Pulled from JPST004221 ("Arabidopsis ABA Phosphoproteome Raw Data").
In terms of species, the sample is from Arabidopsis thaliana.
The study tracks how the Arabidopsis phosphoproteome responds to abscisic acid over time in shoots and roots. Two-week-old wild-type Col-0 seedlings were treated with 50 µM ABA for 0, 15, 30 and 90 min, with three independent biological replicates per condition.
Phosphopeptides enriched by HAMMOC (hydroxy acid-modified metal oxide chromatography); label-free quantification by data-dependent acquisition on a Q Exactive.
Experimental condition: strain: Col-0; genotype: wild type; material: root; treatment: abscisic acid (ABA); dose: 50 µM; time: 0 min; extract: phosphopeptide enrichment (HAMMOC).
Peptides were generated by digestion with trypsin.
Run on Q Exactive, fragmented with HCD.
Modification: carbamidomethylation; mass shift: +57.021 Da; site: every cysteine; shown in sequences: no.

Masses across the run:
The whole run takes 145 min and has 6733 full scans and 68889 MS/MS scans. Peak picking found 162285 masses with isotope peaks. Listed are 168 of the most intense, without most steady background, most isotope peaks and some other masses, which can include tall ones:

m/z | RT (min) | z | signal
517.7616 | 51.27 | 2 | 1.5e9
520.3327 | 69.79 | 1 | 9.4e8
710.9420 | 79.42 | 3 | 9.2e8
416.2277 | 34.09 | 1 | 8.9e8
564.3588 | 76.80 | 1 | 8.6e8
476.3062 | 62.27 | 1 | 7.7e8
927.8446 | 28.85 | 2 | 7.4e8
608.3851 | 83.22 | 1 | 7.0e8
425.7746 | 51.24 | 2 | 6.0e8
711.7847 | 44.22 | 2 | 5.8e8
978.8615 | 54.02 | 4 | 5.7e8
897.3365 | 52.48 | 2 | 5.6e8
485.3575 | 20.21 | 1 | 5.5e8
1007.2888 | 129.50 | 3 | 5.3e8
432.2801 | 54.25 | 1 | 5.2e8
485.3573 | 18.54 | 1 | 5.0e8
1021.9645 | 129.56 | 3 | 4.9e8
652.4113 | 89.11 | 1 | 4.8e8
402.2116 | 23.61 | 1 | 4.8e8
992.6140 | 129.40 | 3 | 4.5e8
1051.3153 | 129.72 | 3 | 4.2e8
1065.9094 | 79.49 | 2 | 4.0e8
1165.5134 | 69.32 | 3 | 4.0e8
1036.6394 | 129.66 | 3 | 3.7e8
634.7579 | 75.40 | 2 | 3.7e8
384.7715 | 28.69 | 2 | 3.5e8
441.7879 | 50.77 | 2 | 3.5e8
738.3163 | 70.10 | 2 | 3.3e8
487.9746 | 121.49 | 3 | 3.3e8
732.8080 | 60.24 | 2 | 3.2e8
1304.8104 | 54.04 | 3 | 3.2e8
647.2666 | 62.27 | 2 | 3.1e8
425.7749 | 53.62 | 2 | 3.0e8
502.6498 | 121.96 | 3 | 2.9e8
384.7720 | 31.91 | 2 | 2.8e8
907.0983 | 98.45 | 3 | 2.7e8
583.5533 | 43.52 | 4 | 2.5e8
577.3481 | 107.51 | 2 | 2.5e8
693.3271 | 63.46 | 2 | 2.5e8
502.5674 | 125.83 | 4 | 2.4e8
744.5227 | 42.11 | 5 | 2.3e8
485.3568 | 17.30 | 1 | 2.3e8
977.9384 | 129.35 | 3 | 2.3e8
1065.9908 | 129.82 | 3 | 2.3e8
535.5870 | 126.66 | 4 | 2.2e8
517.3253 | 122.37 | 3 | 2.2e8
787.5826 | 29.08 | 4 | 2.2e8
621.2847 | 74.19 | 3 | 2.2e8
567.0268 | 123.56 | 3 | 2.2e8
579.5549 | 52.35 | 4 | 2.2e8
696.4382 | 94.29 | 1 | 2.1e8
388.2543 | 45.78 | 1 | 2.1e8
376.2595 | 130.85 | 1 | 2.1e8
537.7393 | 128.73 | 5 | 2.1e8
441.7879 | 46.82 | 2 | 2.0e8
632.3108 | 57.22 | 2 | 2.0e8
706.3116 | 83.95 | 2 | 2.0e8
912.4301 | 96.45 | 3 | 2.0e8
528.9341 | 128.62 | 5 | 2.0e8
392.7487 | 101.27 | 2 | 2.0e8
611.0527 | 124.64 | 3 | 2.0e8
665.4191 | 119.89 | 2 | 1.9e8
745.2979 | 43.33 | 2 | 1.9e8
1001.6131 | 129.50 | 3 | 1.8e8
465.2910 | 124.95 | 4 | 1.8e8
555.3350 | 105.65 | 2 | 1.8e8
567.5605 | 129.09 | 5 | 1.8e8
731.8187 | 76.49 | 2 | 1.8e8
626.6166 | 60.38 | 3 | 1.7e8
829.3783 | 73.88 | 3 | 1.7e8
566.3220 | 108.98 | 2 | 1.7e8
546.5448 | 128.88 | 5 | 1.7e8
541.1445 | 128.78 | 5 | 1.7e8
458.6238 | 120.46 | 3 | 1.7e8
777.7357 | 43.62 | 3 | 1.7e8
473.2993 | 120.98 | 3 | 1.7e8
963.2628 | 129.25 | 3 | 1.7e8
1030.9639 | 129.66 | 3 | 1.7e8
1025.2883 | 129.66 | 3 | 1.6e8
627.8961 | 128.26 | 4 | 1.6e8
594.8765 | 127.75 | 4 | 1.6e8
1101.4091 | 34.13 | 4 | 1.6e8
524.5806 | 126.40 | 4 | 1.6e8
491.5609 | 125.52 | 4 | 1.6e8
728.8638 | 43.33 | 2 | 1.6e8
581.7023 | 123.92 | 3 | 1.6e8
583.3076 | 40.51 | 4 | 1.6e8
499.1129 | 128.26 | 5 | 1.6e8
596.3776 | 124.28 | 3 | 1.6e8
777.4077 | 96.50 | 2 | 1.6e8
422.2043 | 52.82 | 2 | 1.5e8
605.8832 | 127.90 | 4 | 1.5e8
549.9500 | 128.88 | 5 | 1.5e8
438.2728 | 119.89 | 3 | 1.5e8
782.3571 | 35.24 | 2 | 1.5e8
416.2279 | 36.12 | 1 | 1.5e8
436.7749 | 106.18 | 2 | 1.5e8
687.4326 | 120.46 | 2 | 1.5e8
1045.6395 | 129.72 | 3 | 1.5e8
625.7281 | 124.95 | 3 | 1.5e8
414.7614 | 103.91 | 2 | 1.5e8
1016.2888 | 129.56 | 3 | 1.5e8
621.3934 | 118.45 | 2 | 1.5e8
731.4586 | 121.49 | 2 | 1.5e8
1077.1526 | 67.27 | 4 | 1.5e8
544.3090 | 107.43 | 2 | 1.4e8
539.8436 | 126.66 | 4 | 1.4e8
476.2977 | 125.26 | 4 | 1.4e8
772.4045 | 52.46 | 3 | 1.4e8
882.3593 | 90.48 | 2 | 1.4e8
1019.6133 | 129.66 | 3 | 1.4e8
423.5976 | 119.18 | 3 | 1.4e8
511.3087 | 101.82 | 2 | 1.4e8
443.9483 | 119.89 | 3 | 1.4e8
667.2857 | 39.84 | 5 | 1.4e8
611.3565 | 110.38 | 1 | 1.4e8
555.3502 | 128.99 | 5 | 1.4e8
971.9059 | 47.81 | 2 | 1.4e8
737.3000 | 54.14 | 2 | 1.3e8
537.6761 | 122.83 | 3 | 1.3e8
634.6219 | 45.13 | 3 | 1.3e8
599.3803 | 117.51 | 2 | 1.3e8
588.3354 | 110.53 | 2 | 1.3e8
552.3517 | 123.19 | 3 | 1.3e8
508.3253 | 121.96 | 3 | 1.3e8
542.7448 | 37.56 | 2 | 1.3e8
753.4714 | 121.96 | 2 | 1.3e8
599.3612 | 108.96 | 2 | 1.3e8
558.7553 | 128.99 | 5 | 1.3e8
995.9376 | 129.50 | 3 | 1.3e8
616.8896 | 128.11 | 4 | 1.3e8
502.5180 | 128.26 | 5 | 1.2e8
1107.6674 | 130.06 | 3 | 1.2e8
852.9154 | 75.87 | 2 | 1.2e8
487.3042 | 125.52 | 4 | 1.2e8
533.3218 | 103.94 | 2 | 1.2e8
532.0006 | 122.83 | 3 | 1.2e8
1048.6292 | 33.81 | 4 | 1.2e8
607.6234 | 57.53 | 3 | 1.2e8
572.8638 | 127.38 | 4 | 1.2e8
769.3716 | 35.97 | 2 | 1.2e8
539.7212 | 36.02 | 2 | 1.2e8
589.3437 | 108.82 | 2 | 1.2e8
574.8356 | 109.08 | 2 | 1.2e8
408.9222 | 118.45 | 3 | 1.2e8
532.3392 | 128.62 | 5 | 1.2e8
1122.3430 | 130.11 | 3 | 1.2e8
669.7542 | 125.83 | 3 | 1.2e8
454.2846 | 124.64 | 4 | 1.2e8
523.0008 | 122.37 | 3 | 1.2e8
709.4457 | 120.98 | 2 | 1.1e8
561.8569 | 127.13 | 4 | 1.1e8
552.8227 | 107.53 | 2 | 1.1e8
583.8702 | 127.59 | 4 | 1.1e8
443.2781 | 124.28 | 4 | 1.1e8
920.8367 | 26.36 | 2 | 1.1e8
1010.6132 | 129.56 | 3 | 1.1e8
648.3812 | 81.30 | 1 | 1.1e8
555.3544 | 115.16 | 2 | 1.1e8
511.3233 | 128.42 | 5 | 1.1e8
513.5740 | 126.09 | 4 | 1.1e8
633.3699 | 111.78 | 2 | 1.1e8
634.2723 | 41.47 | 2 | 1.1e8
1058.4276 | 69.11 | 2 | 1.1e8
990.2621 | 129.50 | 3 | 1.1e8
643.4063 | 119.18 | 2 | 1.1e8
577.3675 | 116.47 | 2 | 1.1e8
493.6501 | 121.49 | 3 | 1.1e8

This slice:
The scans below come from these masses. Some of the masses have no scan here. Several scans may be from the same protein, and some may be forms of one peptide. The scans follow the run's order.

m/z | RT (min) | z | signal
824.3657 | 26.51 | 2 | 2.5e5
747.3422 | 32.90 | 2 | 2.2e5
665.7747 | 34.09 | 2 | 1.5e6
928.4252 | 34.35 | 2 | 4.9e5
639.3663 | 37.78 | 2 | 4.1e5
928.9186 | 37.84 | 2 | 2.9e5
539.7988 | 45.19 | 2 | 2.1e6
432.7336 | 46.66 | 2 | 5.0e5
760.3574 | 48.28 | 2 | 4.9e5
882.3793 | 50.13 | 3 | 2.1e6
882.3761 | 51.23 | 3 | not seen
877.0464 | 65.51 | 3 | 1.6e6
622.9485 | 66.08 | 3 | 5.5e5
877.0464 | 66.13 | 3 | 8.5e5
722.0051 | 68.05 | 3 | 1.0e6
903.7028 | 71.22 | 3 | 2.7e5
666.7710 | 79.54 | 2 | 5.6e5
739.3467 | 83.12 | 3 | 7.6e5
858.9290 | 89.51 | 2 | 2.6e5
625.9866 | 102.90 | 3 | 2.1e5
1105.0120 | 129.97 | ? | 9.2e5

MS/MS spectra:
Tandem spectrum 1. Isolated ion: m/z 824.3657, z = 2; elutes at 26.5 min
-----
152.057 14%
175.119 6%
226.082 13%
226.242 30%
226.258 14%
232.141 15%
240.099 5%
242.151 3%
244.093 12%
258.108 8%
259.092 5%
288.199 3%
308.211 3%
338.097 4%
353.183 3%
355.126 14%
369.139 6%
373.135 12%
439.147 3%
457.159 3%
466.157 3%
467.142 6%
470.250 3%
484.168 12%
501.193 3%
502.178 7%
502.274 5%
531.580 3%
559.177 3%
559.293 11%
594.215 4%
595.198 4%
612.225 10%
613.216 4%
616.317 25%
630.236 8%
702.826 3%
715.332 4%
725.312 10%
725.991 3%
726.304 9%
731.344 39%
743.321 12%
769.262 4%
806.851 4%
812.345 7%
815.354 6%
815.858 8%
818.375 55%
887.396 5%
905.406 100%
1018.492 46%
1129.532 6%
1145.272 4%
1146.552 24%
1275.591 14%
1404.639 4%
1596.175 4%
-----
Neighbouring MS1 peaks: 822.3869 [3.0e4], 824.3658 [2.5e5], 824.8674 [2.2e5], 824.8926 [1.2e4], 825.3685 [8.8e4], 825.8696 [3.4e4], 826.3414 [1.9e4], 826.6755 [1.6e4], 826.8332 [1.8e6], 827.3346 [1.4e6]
Ranking:
  ENEEQLSSN(+0.98)GGGGGVGR 99%
Interpreted peaks: 175.119 [y1], 226.082 [b2-18], 232.141 [y2], 240.099 [internal-EQ-18], 242.151 [internal-QL], 244.093 [b2], 258.108 [internal-EQ], 259.092 [internal-EE], 355.126 [b3-18], 373.135 [b3], 484.168 [b4-18], 501.193 [internal-NEEQ], 502.178 [b4], 502.274 [y6], 559.293 [y7], 612.225 [b5-18], 613.216 [b5-17], 616.317 [y8], 630.236 [b5], 702.826 [y15^2+], 725.312 [b6-18], 731.344 [y9], 743.321 [b6], 812.345 [b7-18], 815.354 [precursor-18^2+], 815.858 [precursor-17^2+], 818.375 [y10], 887.396 [y11-18], 905.406 [y11], 1018.492 [y12], 1129.532 [y13-17], 1146.552 [y13], 1275.591 [y14], 1404.639 [y15]

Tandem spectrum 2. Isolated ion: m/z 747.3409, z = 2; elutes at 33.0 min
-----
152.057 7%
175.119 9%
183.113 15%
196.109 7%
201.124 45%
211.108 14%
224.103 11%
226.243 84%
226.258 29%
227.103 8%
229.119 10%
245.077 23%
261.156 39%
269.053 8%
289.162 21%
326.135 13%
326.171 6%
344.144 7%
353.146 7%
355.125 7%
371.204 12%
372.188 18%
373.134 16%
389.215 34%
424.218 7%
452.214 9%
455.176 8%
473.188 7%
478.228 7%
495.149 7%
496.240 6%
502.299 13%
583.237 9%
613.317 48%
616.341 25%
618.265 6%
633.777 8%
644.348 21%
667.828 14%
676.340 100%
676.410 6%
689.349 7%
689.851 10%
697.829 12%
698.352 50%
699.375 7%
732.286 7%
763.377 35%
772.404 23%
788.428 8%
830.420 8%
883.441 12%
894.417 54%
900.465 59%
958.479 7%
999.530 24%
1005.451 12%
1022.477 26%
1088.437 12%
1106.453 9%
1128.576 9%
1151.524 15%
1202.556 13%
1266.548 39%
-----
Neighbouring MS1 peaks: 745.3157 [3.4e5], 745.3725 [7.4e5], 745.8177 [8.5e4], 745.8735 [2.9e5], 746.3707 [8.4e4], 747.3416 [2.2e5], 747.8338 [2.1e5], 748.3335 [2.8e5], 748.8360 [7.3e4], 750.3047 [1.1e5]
Ranking:
  TS(+79.97)PEVQQNQLGGR 80%
  T(+79.97)SPEVQQNQLGGR 20%
The doubt is over which residue is modified.
Interpreted peaks under the best match: 175.119 [y1], 269.053 [b2], 289.162 [y3], 326.171 [internal-PEV], 495.149 [b4], 496.240 [b5-98], 613.317 [y11^2+], 644.348 [y6], 698.352 [precursor-98^2+], 772.404 [y7], 883.441 [y8-17], 900.465 [y8], 999.530 [y9], 1128.576 [y10]
Probable co-eluting peptide: EVDEQMM(+15.99)NIQNK, charge 2, m/z 747.83; its peaks: 229.119 [b2], 261.156 [y2], 344.144 [b3], 389.215 [y3], 473.188 [b4], 502.299 [y4], 616.341 [y5], 732.286 [b6], 763.377 [y6], 894.417 [y7], 1022.477 [y8], 1106.453 [b9], 1151.524 [y9], 1266.548 [y10]

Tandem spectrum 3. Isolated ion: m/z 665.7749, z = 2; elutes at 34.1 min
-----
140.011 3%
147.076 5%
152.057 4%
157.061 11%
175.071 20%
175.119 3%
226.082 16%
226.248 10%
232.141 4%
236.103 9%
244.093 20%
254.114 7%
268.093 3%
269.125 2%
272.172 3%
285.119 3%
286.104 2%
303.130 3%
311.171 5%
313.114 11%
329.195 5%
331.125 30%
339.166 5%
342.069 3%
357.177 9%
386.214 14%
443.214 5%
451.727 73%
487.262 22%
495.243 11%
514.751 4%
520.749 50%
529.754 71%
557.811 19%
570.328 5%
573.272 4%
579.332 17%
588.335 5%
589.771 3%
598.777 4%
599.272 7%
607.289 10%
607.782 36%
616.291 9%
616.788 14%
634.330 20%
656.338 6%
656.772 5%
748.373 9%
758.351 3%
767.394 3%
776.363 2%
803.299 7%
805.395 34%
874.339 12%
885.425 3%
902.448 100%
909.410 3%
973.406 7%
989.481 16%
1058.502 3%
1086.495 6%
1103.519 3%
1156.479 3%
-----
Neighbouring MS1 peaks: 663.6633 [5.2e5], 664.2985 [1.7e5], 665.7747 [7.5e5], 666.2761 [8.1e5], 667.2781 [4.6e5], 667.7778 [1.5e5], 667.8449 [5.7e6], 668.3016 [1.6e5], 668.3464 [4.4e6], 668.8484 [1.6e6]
Ranking:
  SSS(+79.97)SPGNFTGGPR 99%
Interpreted peaks: 147.076 [a2], 157.061 [b2-18], 175.071 [b2], 175.119 [y1], 244.093 [b3-98], 269.125 [internal-PGN], 272.172 [y2], 329.195 [y3], 331.125 [b4-98], 342.069 [b3], 386.214 [y4], 443.214 [y9-17^2+], 451.727 [y9^2+], 487.262 [y5], 495.243 [y10^2+], 529.754 [y11-98^2+], 573.272 [y12-98^2+], 616.788 [precursor-98^2+], 634.330 [y6], 656.772 [precursor-18^2+], 748.373 [y7], 805.395 [y8], 885.425 [y9-17], 902.448 [y9], 989.481 [y10], 1058.502 [y11-98], 1156.479 [y11]

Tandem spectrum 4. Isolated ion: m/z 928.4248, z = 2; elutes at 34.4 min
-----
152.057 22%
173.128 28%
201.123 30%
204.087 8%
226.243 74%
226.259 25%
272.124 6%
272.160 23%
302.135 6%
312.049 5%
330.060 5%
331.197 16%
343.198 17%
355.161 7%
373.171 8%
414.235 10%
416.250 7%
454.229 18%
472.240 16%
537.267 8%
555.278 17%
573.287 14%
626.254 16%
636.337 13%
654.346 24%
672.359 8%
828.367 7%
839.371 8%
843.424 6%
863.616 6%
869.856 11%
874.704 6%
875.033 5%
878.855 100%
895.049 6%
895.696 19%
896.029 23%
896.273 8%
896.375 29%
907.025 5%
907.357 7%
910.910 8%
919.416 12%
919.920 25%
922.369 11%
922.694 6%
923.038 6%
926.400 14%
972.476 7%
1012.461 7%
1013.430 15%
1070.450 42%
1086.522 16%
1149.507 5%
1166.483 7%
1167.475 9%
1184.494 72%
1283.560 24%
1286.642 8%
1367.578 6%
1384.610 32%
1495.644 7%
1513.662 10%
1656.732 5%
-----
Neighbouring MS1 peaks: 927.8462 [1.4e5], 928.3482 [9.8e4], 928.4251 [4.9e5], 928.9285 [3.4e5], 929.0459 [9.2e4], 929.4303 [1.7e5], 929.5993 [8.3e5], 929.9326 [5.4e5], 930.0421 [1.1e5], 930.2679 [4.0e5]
Ranking:
  TVAAETVNGSSNVNT(+79.97)PSK 95%
Interpreted peaks: 173.128 [a2], 201.123 [b2], 272.124 [internal-AAE], 272.160 [b3], 302.135 [internal-AET], 331.197 [y3], 343.198 [b4], 373.171 [internal-AAET], 414.235 [y4-98], 454.229 [b5-18], 472.240 [b5], 555.278 [b6-18], 573.287 [b6], 626.254 [y5], 654.346 [b7-18], 672.359 [b7], 828.367 [y16^2+], 839.371 [y7], 843.424 [b9], 919.416 [precursor-18^2+], 919.920 [precursor-17^2+], 926.400 [y8], 972.476 [y10-98], 1013.430 [y9], 1070.450 [y10], 1086.522 [y11-98], 1166.483 [y11-18], 1167.475 [y11-17], 1184.494 [y11], 1283.560 [y12], 1286.642 [y13-98], 1367.578 [y13-17], 1384.610 [y13], 1495.644 [y14-18], 1513.662 [y14]

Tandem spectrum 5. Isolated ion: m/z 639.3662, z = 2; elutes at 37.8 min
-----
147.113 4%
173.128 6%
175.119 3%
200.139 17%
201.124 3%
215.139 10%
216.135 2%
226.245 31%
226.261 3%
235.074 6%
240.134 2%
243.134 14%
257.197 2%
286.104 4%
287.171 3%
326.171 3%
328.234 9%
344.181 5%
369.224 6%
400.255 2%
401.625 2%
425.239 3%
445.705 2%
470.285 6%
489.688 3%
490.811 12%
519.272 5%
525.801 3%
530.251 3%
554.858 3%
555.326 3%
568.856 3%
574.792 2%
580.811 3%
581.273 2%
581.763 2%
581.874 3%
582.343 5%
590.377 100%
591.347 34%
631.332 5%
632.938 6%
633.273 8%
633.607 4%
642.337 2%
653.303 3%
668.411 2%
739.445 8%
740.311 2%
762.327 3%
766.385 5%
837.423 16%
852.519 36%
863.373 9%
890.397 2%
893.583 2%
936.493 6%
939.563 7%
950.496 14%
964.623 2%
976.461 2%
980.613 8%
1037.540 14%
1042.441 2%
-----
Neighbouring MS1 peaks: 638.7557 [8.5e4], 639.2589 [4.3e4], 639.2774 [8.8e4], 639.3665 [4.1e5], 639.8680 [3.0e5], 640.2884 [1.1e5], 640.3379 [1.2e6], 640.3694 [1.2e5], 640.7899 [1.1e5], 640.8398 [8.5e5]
Ranking:
  AKKPEILLAS(+79.97)K 99%
Interpreted peaks: 147.113 [y1], 200.139 [b2], 215.139 [internal-EI-28], 216.135 [y2-98], 243.134 [internal-EI], 257.197 [internal-KK], 287.171 [y3-98], 328.234 [b3], 400.255 [y4-98], 490.811 [y9-98^2+], 554.858 [y10-98^2+], 590.377 [precursor-98^2+], 852.519 [y8-98], 893.583 [b8], 950.496 [y8], 964.623 [b9], 980.613 [y9-98]
Probable co-eluting peptide: DSTITDEDIDR, charge 2, m/z 640.29; its peaks: 175.119 [y1], 633.273 [b6], 762.327 [y6], 863.373 [y7], 976.461 [y8]

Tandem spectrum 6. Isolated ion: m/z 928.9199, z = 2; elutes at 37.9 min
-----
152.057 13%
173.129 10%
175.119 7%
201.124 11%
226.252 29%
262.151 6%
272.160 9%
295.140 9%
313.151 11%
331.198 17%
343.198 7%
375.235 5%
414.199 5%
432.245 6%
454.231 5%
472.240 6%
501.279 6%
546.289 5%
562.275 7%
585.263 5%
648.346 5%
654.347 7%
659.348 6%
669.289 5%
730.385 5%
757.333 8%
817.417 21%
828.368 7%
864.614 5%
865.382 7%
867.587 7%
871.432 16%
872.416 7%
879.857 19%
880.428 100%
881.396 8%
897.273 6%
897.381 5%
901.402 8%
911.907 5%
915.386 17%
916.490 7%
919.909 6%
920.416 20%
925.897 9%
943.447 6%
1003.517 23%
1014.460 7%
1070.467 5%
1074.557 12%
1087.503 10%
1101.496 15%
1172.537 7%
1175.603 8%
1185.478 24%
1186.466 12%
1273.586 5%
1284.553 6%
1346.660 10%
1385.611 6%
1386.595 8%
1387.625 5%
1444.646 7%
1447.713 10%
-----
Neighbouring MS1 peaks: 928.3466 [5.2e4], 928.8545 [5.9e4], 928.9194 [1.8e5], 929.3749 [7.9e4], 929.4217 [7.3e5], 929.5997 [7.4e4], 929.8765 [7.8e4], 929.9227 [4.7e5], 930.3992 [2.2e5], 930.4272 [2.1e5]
Against scan 4, the neutral mass is about 0.99 Da heavier. Shared peaks include scan 4's b2, b3, b4, b5 and y3. Shifted by that mass: scan 4's y11 to 1185.478, y12 to 1284.553, y13 to 1385.611.
Ranking:
  TVAAETVN(+0.98)GS(+79.97)SNVNTPSK 85%
  TVAAETVNGS(+79.97)SN(+0.98)VNTPSK 5%
Interpreted peaks under the best match: 173.129 [a2], 201.124 [b2], 272.160 [b3], 295.140 [internal-NTP-18], 313.151 [internal-NTP], 331.198 [y3], 343.198 [b4], 432.245 [y4], 454.231 [b5-18], 472.240 [b5], 546.289 [y5], 654.347 [b7-18], 919.909 [precursor-18^2+], 920.416 [precursor-17^2+], 1087.503 [y11-98], 1185.478 [y11], 1284.553 [y12], 1385.611 [y13]

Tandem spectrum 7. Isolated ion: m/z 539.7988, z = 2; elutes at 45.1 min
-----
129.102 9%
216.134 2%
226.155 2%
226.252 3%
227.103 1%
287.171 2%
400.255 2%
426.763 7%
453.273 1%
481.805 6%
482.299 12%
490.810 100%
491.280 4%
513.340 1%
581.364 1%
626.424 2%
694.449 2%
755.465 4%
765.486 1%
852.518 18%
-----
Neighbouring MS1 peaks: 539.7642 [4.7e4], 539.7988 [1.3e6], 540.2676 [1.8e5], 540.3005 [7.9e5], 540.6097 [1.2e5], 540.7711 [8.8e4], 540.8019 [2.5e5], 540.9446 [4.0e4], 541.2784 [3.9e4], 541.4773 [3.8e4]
Ranking:
  KPEILLAS(+79.97)K 99%
Interpreted peaks: 129.102 [y1-18], 216.134 [y2-98], 226.155 [b2], 227.103 [internal-PE], 287.171 [y3-98], 400.255 [y4-98], 426.763 [y8-98^2+], 453.273 [internal-PEIL], 490.810 [precursor-98^2+], 513.340 [y5-98], 581.364 [b5], 626.424 [y6-98], 694.449 [b6], 755.465 [y7-98], 765.486 [b7], 852.518 [y8-98]

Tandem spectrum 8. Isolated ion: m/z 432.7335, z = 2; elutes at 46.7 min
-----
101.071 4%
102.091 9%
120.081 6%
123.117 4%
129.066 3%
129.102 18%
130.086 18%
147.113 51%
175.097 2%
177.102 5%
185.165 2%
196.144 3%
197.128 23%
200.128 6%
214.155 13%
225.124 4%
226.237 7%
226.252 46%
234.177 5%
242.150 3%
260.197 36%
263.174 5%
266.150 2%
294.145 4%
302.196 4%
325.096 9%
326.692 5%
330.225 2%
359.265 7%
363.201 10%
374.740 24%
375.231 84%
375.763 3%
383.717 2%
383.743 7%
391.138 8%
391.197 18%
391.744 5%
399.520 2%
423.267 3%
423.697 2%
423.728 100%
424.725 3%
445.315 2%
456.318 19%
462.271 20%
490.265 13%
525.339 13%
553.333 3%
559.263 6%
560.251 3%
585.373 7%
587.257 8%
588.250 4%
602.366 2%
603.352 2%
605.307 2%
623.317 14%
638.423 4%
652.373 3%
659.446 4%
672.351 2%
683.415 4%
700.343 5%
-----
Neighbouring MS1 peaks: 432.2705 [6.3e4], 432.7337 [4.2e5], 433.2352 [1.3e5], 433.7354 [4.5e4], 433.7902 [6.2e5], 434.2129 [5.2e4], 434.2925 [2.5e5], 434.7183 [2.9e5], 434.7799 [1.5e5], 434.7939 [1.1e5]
Ranking:
  QIS(+79.97)PVLK 99%
Interpreted peaks: 101.071 [a1], 129.102 [y1-18], 130.086 [y1-17], 147.113 [y1], 197.128 [internal-PV], 214.155 [a2], 225.124 [b2-17], 242.150 [b2], 260.197 [y2], 263.174 [y5-98^2+], 359.265 [y3], 383.743 [precursor-98^2+], 391.138 [b3-18], 423.728 [precursor-18^2+], 456.318 [y4], 525.339 [y5-98], 587.257 [b5-18], 605.307 [y5-18], 623.317 [y5], 638.423 [y6-98], 700.343 [b6-18]

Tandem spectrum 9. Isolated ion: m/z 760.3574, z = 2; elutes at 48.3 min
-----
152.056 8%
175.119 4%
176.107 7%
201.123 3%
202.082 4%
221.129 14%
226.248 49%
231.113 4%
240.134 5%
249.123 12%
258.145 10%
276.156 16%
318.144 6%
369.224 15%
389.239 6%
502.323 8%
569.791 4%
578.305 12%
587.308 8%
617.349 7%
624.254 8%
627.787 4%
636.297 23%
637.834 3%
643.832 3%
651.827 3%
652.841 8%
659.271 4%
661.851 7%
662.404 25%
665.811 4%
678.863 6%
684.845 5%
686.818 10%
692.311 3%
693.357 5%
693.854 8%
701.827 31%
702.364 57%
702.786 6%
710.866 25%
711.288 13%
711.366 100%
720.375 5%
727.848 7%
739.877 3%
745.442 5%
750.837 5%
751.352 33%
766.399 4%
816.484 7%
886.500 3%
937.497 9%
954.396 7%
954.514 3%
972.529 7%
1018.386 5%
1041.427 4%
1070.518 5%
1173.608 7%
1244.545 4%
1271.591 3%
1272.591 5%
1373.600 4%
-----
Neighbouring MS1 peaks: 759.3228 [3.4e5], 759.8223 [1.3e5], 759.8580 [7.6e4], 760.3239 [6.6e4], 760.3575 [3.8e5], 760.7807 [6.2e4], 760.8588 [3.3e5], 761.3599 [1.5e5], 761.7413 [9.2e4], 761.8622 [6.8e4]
Ranking:
  FTSNSS(+79.97)AKDLLEK 50%
  FTSNS(+79.97)SAKDLLEK 50%
The doubt is over which residue is modified.
Interpreted peaks under the best match: 202.082 [internal-SN], 221.129 [a2], 231.113 [b2-18], 249.123 [b2], 258.145 [y2-18], 276.156 [y2], 318.144 [b3-18], 389.239 [y3], 502.323 [y4], 587.308 [y11-98^2+], 617.349 [y5], 627.787 [y11-17^2+], 636.297 [y11^2+], 637.834 [y12-98^2+], 686.818 [y12^2+], 711.366 [precursor-98^2+], 745.442 [y6], 751.352 [precursor-18^2+], 816.484 [y7], 972.529 [y9-98], 1018.386 [b9], 1070.518 [y9], 1173.608 [y11-98], 1244.545 [b11], 1271.591 [y11], 1272.591 [y11 isotope], 1373.600 [b12]

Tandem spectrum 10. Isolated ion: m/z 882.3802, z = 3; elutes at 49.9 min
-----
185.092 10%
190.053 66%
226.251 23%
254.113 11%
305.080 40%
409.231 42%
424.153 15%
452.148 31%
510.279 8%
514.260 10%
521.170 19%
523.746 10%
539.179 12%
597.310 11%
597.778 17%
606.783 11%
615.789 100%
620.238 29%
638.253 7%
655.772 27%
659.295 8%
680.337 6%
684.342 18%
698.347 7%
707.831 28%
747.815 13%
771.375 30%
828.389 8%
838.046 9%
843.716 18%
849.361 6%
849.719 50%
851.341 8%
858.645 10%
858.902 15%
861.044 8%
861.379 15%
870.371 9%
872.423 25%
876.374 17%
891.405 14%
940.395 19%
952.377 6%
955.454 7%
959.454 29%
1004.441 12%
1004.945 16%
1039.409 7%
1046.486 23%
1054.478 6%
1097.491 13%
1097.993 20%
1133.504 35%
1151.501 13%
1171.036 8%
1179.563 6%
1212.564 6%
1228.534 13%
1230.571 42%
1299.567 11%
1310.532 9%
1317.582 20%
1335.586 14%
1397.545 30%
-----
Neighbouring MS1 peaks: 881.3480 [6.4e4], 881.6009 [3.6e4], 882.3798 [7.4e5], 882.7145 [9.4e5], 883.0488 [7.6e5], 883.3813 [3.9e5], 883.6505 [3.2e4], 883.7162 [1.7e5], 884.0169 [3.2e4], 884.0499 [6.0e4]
Ranking:
  (+42.01)-M(+15.99)DFSVKPSGGSPS(+79.97)PSSSTSSSTPHR 85%
  (+42.01)-M(+15.99)DFSVKPSGGSPSPS(+79.97)SSTSSSTPHR 5%
The doubt is over which residue is modified.
Interpreted peaks under the best match: 185.092 [internal-PS], 190.053 [b1], 305.080 [b2], 409.231 [y3], 424.153 [a3], 452.148 [b3], 510.279 [y4], 521.170 [b4-18], 523.746 [y10^2+], 539.179 [b4], 597.310 [y5], 606.783 [y12-18^2+], 615.789 [y12^2+], 620.238 [b5-18], 638.253 [b5], 659.295 [b13-98^2+], 684.342 [y6], 747.815 [y14^2+], 771.375 [y7], 849.719 [precursor-98^3+], 861.044 [precursor-64^3+], 861.379 [precursor-64^3+ isotope], 872.423 [y8], 876.374 [precursor-18^3+], 891.405 [y19-98^2+], 940.395 [y19^2+], 955.454 [y20-98^2+], 959.454 [y9], 1004.441 [y20^2+], 1004.945 [y20^2+ isotope], 1046.486 [y10], 1097.491 [y22^2+], 1097.993 [y22^2+ isotope], 1151.501 [b11], 1171.036 [y23^2+], 1212.564 [y12-18], 1228.534 [y24^2+], 1230.571 [y12], 1317.582 [b13-98]

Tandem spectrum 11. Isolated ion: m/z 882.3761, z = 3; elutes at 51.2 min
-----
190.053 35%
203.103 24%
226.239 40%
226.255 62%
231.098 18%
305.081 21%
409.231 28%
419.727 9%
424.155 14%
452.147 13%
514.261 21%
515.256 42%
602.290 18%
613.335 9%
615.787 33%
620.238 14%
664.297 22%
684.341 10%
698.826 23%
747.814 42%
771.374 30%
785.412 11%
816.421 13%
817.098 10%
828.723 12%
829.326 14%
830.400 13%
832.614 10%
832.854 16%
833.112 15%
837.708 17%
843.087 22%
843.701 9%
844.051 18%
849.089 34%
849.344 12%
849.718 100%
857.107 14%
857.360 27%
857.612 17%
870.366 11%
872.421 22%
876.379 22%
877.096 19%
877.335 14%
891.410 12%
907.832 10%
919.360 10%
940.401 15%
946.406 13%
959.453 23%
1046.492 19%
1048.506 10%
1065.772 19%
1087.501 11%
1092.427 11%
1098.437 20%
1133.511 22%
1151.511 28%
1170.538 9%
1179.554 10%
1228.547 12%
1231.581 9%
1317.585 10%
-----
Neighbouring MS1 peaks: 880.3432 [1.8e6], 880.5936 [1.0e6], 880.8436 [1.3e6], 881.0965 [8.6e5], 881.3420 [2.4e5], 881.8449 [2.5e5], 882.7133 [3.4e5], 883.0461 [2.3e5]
Same precursor as scan 10. Recurring here: scan 10's y7, y8, y9, y10, y12^2+, y14^2+, y19^2+ and y24^2+.
Ranking:
  (+42.01)-M(+15.99)DFSVKPSGGSPS(+79.97)PSSSTSSSTPHR 98%
Interpreted peaks: 190.053 [b1], 305.081 [b2], 409.231 [y3], 424.155 [a3], 452.147 [b3], 615.787 [y12^2+], 620.238 [b5-18], 684.341 [y6], 698.826 [y14-98^2+], 747.814 [y14^2+], 771.374 [y7], 849.718 [precursor-98^3+], 872.421 [y8], 876.379 [precursor-18^3+], 891.410 [y19-98^2+], 940.401 [y19^2+], 959.453 [y9], 1046.492 [y10], 1048.506 [y22-98^2+], 1087.501 [b11-64], 1133.511 [y11], 1151.511 [b11], 1179.554 [y24-98^2+], 1228.547 [y24^2+], 1317.585 [b13-98]

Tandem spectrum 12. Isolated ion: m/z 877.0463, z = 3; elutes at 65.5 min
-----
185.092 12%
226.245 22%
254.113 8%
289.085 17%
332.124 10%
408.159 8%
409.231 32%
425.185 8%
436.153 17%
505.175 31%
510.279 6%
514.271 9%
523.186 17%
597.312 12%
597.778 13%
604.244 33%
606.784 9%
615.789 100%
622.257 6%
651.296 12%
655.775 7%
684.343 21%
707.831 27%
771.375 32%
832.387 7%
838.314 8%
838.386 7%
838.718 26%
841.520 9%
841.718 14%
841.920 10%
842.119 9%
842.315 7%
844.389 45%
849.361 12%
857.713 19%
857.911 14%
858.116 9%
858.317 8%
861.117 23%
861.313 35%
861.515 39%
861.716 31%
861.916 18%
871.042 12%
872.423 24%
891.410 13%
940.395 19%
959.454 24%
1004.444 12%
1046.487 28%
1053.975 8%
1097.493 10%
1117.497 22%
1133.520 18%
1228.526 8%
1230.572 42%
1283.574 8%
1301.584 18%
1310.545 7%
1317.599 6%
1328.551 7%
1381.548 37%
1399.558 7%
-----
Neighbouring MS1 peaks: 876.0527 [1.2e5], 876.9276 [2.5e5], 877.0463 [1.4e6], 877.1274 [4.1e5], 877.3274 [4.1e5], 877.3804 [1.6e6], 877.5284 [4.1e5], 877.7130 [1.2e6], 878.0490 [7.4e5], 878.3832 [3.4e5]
Relative to scan 11, this peptide measures about 15.99 Da lighter. The peaks in common include that scan's y6, y7, y8, y9, y10, y11, y12^2+ and y19^2+. Shifted by that mass: scan 11's b2 to 289.085, b3 to 436.153.
Ranking:
  (+42.01)-MDFSVKPSGGS(+79.97)PSPSSSTSSSTPHR 75%
  (+42.01)-MDFSVKPS(+79.97)GGSPSPSSSTSSSTPHR 25%
The doubt is over which residue is modified.
Interpreted peaks under the best match: 185.092 [internal-PS], 289.085 [b2], 408.159 [a3], 409.231 [y3], 436.153 [b3], 505.175 [b4-18], 510.279 [y4], 523.186 [b4], 597.312 [y5], 604.244 [b5-18], 606.784 [y12-18^2+], 615.789 [y12^2+], 622.257 [b5], 651.296 [b13-98^2+], 684.343 [y6], 707.831 [y14^2+], 771.375 [y7], 844.389 [precursor-98^3+], 871.042 [precursor-18^3+], 872.423 [y8], 891.410 [y19-98^2+], 940.395 [y19^2+], 959.454 [y9], 1004.444 [y20^2+], 1046.487 [y10], 1053.975 [y21^2+], 1097.493 [y22^2+], 1117.497 [b11-98], 1133.520 [y11], 1230.572 [y12], 1301.584 [b13-98], 1317.599 [y13], 1381.548 [b13-18], 1399.558 [b13]

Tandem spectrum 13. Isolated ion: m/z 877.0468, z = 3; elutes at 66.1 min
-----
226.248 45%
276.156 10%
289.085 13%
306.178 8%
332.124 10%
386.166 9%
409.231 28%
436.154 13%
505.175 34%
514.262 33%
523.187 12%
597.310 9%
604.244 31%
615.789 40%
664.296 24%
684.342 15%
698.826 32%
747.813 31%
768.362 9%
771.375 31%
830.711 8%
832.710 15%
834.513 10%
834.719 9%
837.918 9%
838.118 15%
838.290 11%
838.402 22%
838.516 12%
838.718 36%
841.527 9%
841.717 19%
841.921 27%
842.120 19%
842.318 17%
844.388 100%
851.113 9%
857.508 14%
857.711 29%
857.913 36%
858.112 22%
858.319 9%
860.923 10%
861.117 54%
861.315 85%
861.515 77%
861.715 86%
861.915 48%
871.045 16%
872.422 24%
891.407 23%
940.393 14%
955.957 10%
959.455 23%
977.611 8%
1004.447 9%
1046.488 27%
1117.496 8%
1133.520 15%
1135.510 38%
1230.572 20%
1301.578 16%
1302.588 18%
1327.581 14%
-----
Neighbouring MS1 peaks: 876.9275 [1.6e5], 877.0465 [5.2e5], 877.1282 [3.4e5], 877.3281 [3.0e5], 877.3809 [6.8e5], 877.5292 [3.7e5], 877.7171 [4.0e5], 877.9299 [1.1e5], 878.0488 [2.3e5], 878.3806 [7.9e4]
Against scan 11, the neutral mass is about 15.99 Da lighter. The peaks in common include that scan's y7, y8, y9, y10, y11, y12^2+, y14^2+ and y19^2+. Moved by the same mass: scan 11's b2 to 289.085, b3 to 436.154, b11 to 1135.510.
Ranking:
  (+42.01)-MDFSVKPSGGSPS(+79.97)PSSSTSSSTPHR 99%
Interpreted peaks: 289.085 [b2], 386.166 [internal-PSGGS], 409.231 [y3], 436.154 [b3], 505.175 [b4-18], 523.187 [b4], 597.310 [y5], 604.244 [b5-18], 615.789 [y12^2+], 684.342 [y6], 698.826 [y14-98^2+], 747.813 [y14^2+], 771.375 [y7], 844.388 [precursor-98^3+], 871.045 [precursor-18^3+], 872.422 [y8], 891.407 [y19-98^2+], 940.393 [y19^2+], 959.455 [y9], 1004.447 [y20^2+], 1046.488 [y10], 1117.496 [b11-18], 1133.520 [y11], 1135.510 [b11], 1230.572 [y12], 1301.578 [b13-98], 1302.588 [b13-98 isotope]

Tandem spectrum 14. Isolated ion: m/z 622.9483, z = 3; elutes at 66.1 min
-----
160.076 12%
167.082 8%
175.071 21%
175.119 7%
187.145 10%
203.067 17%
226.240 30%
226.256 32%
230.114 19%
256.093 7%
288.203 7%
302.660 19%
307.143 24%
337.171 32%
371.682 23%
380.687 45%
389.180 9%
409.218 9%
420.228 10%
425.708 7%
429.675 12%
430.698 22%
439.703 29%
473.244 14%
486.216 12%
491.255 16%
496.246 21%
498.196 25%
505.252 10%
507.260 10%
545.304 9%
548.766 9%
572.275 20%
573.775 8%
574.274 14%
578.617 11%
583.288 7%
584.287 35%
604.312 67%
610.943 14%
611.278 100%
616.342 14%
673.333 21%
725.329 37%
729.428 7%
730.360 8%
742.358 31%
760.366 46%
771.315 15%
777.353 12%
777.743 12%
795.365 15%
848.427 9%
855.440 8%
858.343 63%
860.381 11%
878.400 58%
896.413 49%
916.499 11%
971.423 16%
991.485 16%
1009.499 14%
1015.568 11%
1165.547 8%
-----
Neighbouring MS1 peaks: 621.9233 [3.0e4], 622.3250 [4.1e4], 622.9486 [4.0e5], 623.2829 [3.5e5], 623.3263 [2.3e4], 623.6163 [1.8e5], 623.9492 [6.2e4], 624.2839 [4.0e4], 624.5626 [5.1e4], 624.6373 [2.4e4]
Ranking:
  DSASHLPSTLSS(+79.97)PSLCK 99%
Interpreted peaks: 175.071 [a2], 203.067 [b2], 256.093 [b3-18], 302.660 [y5^2+], 307.143 [y2], 337.171 [y6-98^2+], 380.687 [y7-98^2+], 389.180 [b8-18^2+], 409.218 [internal-ASHL], 420.228 [y3], 429.675 [y7^2+], 439.703 [b9-18^2+], 486.216 [y8^2+], 496.246 [b10-18^2+], 498.196 [b5], 505.252 [b10^2+], 507.260 [y4], 548.766 [b11^2+], 583.288 [a6], 604.312 [y5], 611.278 [b6], 673.333 [y6-98], 760.366 [y7-98], 771.315 [y6], 777.353 [b8-18], 795.365 [b8], 858.343 [y7], 878.400 [b9-18], 896.413 [b9], 971.423 [y8], 991.485 [b10-18], 1009.499 [b10], 1165.547 [b12-98]

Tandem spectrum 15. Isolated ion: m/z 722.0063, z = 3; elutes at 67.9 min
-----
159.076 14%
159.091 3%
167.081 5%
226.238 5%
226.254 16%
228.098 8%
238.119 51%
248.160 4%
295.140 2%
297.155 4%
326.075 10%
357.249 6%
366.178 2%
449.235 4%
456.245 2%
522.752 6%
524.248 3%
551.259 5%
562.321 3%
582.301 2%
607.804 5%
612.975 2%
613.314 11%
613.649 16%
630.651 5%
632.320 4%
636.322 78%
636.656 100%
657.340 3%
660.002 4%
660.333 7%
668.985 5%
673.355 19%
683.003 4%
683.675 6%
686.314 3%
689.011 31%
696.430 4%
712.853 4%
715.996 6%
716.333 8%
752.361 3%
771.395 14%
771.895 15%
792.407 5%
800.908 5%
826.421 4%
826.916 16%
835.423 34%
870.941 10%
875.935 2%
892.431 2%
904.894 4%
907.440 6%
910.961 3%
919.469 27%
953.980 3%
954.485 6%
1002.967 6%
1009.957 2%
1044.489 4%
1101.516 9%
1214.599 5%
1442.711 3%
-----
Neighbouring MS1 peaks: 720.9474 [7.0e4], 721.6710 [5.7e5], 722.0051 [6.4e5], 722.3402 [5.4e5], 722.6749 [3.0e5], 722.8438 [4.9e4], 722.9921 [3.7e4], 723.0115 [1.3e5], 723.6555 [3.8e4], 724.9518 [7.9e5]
Ranking:
  SAS(+79.97)PAQVEVLGHDTEISNTK via the M+1 peak 99%
Interpreted peaks: 159.076 [b2], 228.098 [b3-98], 248.160 [y2], 297.155 [internal-PAQ], 326.075 [b3], 449.235 [y4], 456.245 [internal-QVEV], 522.752 [y9^2+], 524.248 [b6-98], 551.259 [y10^2+], 562.321 [y5], 607.804 [y11^2+], 613.314 [y17^3+], 613.649 [y17^3+ isotope], 657.340 [y12^2+], 668.985 [y18^3+], 673.355 [y6-18], 689.011 [precursor-98^3+], 712.853 [y13-18^2+], 715.996 [precursor-17^3+], 716.333 [precursor-17^3+ isotope], 752.361 [b8-98], 771.395 [y14^2+], 771.895 [y14^2+ isotope], 792.407 [y7], 826.421 [y15-18^2+], 826.916 [y15-17^2+], 835.423 [y15^2+], 870.941 [y16^2+], 907.440 [y8], 910.961 [y17-17^2+], 919.469 [y17^2+], 953.980 [y18-98^2+], 954.485 [y18-98^2+ isotope], 1002.967 [y18^2+], 1044.489 [y9], 1101.516 [y10], 1214.599 [y11], 1442.711 [y13]

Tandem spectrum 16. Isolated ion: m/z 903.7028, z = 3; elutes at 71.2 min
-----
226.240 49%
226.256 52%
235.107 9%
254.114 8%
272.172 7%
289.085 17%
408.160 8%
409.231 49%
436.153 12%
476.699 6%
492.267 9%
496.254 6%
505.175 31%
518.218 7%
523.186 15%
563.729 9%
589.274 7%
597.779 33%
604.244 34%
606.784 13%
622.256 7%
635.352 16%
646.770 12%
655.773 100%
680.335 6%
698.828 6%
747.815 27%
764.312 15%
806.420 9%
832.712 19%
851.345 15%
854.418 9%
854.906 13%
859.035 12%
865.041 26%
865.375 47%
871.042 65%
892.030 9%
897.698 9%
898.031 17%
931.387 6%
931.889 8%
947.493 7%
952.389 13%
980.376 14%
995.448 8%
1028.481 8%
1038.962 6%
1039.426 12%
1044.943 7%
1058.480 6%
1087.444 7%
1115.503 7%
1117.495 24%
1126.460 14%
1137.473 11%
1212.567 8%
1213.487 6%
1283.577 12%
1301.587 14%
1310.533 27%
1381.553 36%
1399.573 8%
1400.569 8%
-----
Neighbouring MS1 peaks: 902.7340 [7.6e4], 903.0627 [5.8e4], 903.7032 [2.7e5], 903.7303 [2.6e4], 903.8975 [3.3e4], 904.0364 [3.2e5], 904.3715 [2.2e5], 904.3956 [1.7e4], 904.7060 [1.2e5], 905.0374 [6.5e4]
Relative to scan 13, the neutral mass is about 79.97 Da heavier. Shared peaks include that scan's b2, b3, b4, y3 and y14^2+. Moved by the same mass: that scan's y6 to 764.312, y7 to 851.345, y8 to 952.389, y9 to 1039.426, y10 to 1126.460.
Ranking:
  (+42.01)-MDFSVKPSGGS(+79.97)PSPSSSTSSST(+79.97)PHR 75%
  (+42.01)-MDFSVKPS(+79.97)GGSPSPSSSTSSST(+79.97)PHR 15%
The doubt is over which residue is modified.
Interpreted peaks under the best match: 235.107 [internal-FS], 289.085 [b2], 408.160 [a3], 409.231 [y3], 436.153 [b3], 476.699 [y8^2+], 492.267 [y4-98], 505.175 [b4-18], 523.186 [b4], 563.729 [y10^2+], 604.244 [b5-18], 606.784 [y12-98^2+], 622.256 [b5], 646.770 [y12-18^2+], 655.773 [y12^2+], 698.828 [y14-98^2+], 747.815 [y14^2+], 764.312 [y6], 851.345 [y7], 854.418 [y8-98], 871.042 [precursor-98^3+], 897.698 [precursor-18^3+], 898.031 [precursor-17^3+], 931.387 [y19-98^2+], 931.889 [y19-98^2+ isotope], 952.389 [y8], 980.376 [y19^2+], 995.448 [y20-98^2+], 1028.481 [y10-98], 1039.426 [y9], 1115.503 [y11-98], 1117.495 [b11-98], 1126.460 [y10], 1137.473 [y22^2+], 1212.567 [y12-98], 1213.487 [y11], 1301.587 [b13-98], 1310.533 [y12], 1381.553 [b13-18], 1399.573 [b13], 1400.569 [b13 isotope]

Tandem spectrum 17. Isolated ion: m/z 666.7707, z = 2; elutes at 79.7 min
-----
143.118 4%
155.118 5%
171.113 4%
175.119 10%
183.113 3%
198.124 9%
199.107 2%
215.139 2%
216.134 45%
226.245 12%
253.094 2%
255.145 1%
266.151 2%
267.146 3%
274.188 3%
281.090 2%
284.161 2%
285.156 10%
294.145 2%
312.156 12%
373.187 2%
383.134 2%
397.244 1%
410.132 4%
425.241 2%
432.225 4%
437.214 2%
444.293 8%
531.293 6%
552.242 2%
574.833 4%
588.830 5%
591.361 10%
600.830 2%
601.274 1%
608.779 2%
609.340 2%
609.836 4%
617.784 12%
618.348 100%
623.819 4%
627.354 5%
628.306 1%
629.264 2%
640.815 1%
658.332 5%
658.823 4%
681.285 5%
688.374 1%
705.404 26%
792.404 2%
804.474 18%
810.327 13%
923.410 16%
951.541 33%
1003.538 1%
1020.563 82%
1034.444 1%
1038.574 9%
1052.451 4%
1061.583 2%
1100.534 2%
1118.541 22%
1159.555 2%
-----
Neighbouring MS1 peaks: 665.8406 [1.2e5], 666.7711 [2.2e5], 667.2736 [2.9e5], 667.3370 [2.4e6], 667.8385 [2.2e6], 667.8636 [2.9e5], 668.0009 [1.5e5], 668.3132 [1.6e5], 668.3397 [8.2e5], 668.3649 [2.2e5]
Ranking:
  S(+79.97)LEIEEDFDR 99%
Interpreted peaks: 175.119 [y1], 183.113 [b2-98], 253.094 [a2], 281.090 [b2], 312.156 [b3-98], 410.132 [b3], 425.241 [b4-98], 437.214 [y3], 552.242 [y4], 617.784 [precursor-98^2+], 681.285 [y5], 810.327 [y6], 923.410 [y7], 1034.444 [y8-18], 1052.451 [y8]

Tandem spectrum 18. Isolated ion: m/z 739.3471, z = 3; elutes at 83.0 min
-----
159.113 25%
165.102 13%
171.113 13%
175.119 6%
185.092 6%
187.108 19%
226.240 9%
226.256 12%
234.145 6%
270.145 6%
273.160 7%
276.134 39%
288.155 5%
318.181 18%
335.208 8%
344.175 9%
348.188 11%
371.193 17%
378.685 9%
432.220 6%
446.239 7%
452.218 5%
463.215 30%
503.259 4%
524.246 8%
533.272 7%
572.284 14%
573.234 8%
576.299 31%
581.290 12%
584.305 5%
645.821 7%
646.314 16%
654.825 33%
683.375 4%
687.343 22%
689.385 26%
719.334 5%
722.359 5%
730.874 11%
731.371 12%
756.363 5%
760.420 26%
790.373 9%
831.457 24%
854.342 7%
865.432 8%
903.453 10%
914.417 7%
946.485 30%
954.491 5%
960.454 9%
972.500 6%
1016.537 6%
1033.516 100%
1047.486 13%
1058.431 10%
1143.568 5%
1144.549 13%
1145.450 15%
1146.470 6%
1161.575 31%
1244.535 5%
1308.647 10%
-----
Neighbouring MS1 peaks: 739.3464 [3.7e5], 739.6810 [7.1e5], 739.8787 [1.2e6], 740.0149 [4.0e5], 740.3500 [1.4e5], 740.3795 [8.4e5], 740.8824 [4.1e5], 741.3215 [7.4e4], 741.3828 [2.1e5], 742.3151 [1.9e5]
Ranking:
  SVTTPTATAAAVSGFS(+79.97)PSAAADR 99%
Interpreted peaks: 159.113 [a2], 175.119 [y1], 187.108 [b2], 270.145 [b3-18], 288.155 [b3], 344.175 [y7^2+], 371.193 [b4-18], 378.685 [y8-98^2+], 432.220 [y4], 452.218 [y9-98^2+], 503.259 [y5], 524.246 [y11-98^2+], 572.284 [y6-18], 573.234 [y11^2+], 687.343 [y7], 756.363 [y8-98], 854.342 [y8], 865.432 [y19-98^2+], 914.417 [y19^2+], 954.491 [b11-18], 960.454 [y10-98], 972.500 [b11], 1047.486 [y11-98], 1058.431 [y10], 1244.535 [y12]
Probable co-eluting peptide: GLFQSDAALLDNSK, charge 2, m/z 739.88; its peaks: 171.113 [b2], 234.145 [y2], 318.181 [b3], 348.188 [y3], 446.239 [b4], 463.215 [y4], 533.272 [b5], 576.299 [y5], 689.385 [y6], 719.334 [b7], 760.420 [y7], 790.373 [b8], 831.457 [y8], 903.453 [b9], 946.485 [y9], 1016.537 [b10], 1033.516 [y10], 1161.575 [y11], 1308.647 [y12]

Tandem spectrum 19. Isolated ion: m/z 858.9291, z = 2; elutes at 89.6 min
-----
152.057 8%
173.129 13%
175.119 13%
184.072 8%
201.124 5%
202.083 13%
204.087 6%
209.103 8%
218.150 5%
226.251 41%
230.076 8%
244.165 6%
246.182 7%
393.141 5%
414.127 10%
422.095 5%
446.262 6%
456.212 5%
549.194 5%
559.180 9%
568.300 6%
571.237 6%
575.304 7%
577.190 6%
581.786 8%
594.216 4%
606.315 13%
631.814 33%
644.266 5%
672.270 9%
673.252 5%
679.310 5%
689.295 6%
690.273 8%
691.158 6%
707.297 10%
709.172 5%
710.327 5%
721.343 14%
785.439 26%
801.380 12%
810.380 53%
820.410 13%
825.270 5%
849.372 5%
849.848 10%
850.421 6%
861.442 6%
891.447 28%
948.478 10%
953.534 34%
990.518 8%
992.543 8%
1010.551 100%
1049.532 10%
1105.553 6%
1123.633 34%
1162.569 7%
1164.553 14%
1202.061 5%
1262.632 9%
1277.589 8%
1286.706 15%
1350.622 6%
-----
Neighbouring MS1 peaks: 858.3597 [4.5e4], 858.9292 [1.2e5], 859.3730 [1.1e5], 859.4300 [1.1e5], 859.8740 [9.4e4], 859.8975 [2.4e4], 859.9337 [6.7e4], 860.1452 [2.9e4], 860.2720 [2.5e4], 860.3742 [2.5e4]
Ranking:
  SNN(+0.98)NYLGPAPLEDIAK 75%
  SNNN(+0.98)YLGPAPLEDIAK 20%
The doubt is over which residue is modified.
Interpreted peaks under the best match: 184.072 [b2-18], 201.124 [y2-17], 202.083 [b2], 218.150 [y2], 393.141 [internal-N(+0.98)NY], 414.127 [b4-17], 446.262 [y4], 568.300 [internal-PLEDI], 575.304 [y5], 577.190 [b5-17], 594.216 [b5], 679.310 [a6], 689.295 [b6-18], 690.273 [b6-17], 707.297 [b6], 785.439 [y7], 850.421 [precursor-17^2+], 953.534 [y9], 992.543 [y10-18], 1010.551 [y10], 1123.633 [y11], 1286.706 [y12]

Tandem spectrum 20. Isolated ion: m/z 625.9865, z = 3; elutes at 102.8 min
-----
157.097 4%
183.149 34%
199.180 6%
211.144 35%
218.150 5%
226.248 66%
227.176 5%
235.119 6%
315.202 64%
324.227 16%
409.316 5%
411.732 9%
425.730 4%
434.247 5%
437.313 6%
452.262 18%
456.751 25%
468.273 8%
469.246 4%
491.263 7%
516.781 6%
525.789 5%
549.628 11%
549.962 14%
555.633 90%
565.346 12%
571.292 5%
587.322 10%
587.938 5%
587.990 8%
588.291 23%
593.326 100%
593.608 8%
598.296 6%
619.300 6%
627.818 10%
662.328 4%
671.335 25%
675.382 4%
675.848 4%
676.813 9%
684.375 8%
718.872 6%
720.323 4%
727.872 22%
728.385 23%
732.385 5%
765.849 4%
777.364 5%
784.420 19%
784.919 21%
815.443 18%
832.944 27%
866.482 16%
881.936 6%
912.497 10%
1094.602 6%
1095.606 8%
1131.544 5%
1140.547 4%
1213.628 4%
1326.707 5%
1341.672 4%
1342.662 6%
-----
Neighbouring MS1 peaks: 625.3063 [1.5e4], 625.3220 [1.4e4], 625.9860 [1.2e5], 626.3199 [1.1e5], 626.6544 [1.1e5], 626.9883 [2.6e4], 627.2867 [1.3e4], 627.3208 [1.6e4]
Ranking:
  LPLLSCLS(+79.97)PSYIHPAK 99%
Interpreted peaks: 183.149 [a2], 199.180 [internal-LL-28], 211.144 [b2], 218.150 [y2], 227.176 [internal-LL], 235.119 [internal-HP], 315.202 [y3], 324.227 [b3], 409.316 [a4], 437.313 [b4], 452.262 [y4], 456.751 [y8^2+], 491.263 [y9-98^2+], 565.346 [y5], 571.292 [internal-PLLSC], 588.291 [y15^3+], 593.326 [precursor-98^3+], 598.296 [internal-PSYIH], 627.818 [y11-98^2+], 671.335 [y12-98^2+], 676.813 [y11^2+], 684.375 [b6], 720.323 [y12^2+], 727.872 [y13-98^2+], 732.385 [b13-98^2+], 784.420 [y14-98^2+], 784.919 [y14-98^2+ isotope], 815.443 [y7], 832.944 [y15-98^2+], 866.482 [b8-98], 881.936 [y15^2+], 912.497 [y8], 1094.602 [y10-98], 1213.628 [b11-98], 1326.707 [b12-98], 1341.672 [y12-98]

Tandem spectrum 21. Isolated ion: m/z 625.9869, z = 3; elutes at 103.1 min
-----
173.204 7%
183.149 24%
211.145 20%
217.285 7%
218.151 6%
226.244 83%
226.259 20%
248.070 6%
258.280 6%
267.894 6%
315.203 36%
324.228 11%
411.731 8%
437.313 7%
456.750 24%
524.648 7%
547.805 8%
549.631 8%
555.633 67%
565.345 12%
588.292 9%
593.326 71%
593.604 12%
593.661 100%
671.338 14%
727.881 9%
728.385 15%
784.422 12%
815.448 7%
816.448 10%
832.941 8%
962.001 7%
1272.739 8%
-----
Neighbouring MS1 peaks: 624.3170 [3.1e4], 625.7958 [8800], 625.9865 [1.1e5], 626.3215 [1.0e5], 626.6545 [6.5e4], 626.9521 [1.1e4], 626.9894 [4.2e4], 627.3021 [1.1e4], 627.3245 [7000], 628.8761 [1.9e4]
Same precursor as scan 20 and at about the same time. The peaks in common include scan 20's b3, b4, y2, y3, y5, y7, y8^2+ and y15^3+.
Ranking:
  LPLLSCLS(+79.97)PSYIHPAK 98%
Interpreted peaks: 183.149 [a2], 211.145 [b2], 218.151 [y2], 248.070 [internal-SC], 315.203 [y3], 324.228 [b3], 437.313 [b4], 456.750 [y8^2+], 547.805 [y10-98^2+], 565.345 [y5], 588.292 [y15^3+], 593.326 [precursor-98^3+], 593.661 [precursor-98^3+ isotope], 671.338 [y12-98^2+], 727.881 [y13-98^2+], 728.385 [y13-98^2+ isotope], 784.422 [y14-98^2+], 815.448 [y7], 816.448 [b15-98^2+], 832.941 [y15-98^2+]

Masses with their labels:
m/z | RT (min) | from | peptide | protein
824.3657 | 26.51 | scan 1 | ENEEQLSSN(+0.98)GGGGGVGR | Hyccin (A0A178UFA2)
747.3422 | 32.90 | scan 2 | TS(+79.97)PEVQQNQLGGR (site uncertain) | CWZF3/5/7 THD domain-containing protein (A0A654E8E7)
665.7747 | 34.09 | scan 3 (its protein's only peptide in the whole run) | SSS(+79.97)SPGNFTGGPR | hypothetical protein (A0A384LJE9) (rests on one peptide)
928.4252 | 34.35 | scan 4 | TVAAETVNGSSNVNT(+79.97)PSK | Hyccin (A0A178UFA2)
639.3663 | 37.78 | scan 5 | AKKPEILLAS(+79.97)K | Hyccin (A0A178UFA2)
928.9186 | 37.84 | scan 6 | TVAAETVN(+0.98)GS(+79.97)SNVNTPSK | Hyccin (A0A178UFA2)
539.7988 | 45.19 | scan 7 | KPEILLAS(+79.97)K | Hyccin (A0A178UFA2)
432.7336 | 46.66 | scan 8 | QIS(+79.97)PVLK | CWZF3/5/7 THD domain-containing protein (A0A654E8E7)
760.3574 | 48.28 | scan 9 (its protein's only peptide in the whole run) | FTSNSS(+79.97)AKDLLEK (site uncertain) | CIPK1 (rests on one peptide)
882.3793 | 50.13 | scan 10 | (+42.01)-M(+15.99)DFSVKPSGGSPS(+79.97)PSSSTSSSTPHR (site uncertain) | Hyccin (A0A178UFA2)
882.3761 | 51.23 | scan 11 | (+42.01)-M(+15.99)DFSVKPSGGSPS(+79.97)PSSSTSSSTPHR | Hyccin (A0A178UFA2)
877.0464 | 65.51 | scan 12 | (+42.01)-MDFSVKPSGGS(+79.97)PSPSSSTSSSTPHR (site uncertain) | Hyccin (A0A178UFA2)
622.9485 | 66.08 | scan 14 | DSASHLPSTLSS(+79.97)PSLCK | CWZF3/5/7 THD domain-containing protein (A0A654E8E7)
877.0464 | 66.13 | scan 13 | (+42.01)-MDFSVKPSGGSPS(+79.97)PSSSTSSSTPHR | Hyccin (A0A178UFA2)
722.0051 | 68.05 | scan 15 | SAS(+79.97)PAQVEVLGHDTEISNTK via the M+1 peak | CWZF3/5/7 THD domain-containing protein (A0A654E8E7)
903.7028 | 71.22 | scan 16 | (+42.01)-MDFSVKPSGGS(+79.97)PSPSSSTSSST(+79.97)PHR (site uncertain) | Hyccin (A0A178UFA2)
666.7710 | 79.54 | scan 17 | S(+79.97)LEIEEDFDR | Hyccin (A0A178UFA2)
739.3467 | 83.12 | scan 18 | SVTTPTATAAAVSGFS(+79.97)PSAAADR | Hyccin (A0A178UFA2)
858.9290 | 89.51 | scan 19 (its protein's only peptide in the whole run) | SNN(+0.98)NYLGPAPLEDIAK (site uncertain) | GGCT2;3 (rests on one peptide)
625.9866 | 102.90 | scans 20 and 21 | LPLLSCLS(+79.97)PSYIHPAK | CWZF3/5/7 THD domain-containing protein (A0A654E8E7)
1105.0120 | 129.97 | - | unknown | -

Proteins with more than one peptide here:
- Scans 1, 4, 5, 6, 7, 10, 11, 12, 13, 16, 17 and 18: 7 peptides of Hyccin (At5g64090, A0A178UFA2). These scans cover residues 1-25, 28-50, 316-325, 330-346 and 420-448 of its 448 residues.
- Scans 2, 8, 14, 15, 20 and 21: 5 peptides of CWZF3/5/7 THD domain-containing protein (At1g02990, A0A654E8E7). These scans cover residues 100-112, 343-358, 525-531, 740-756 and 976-995 of its 1278 residues.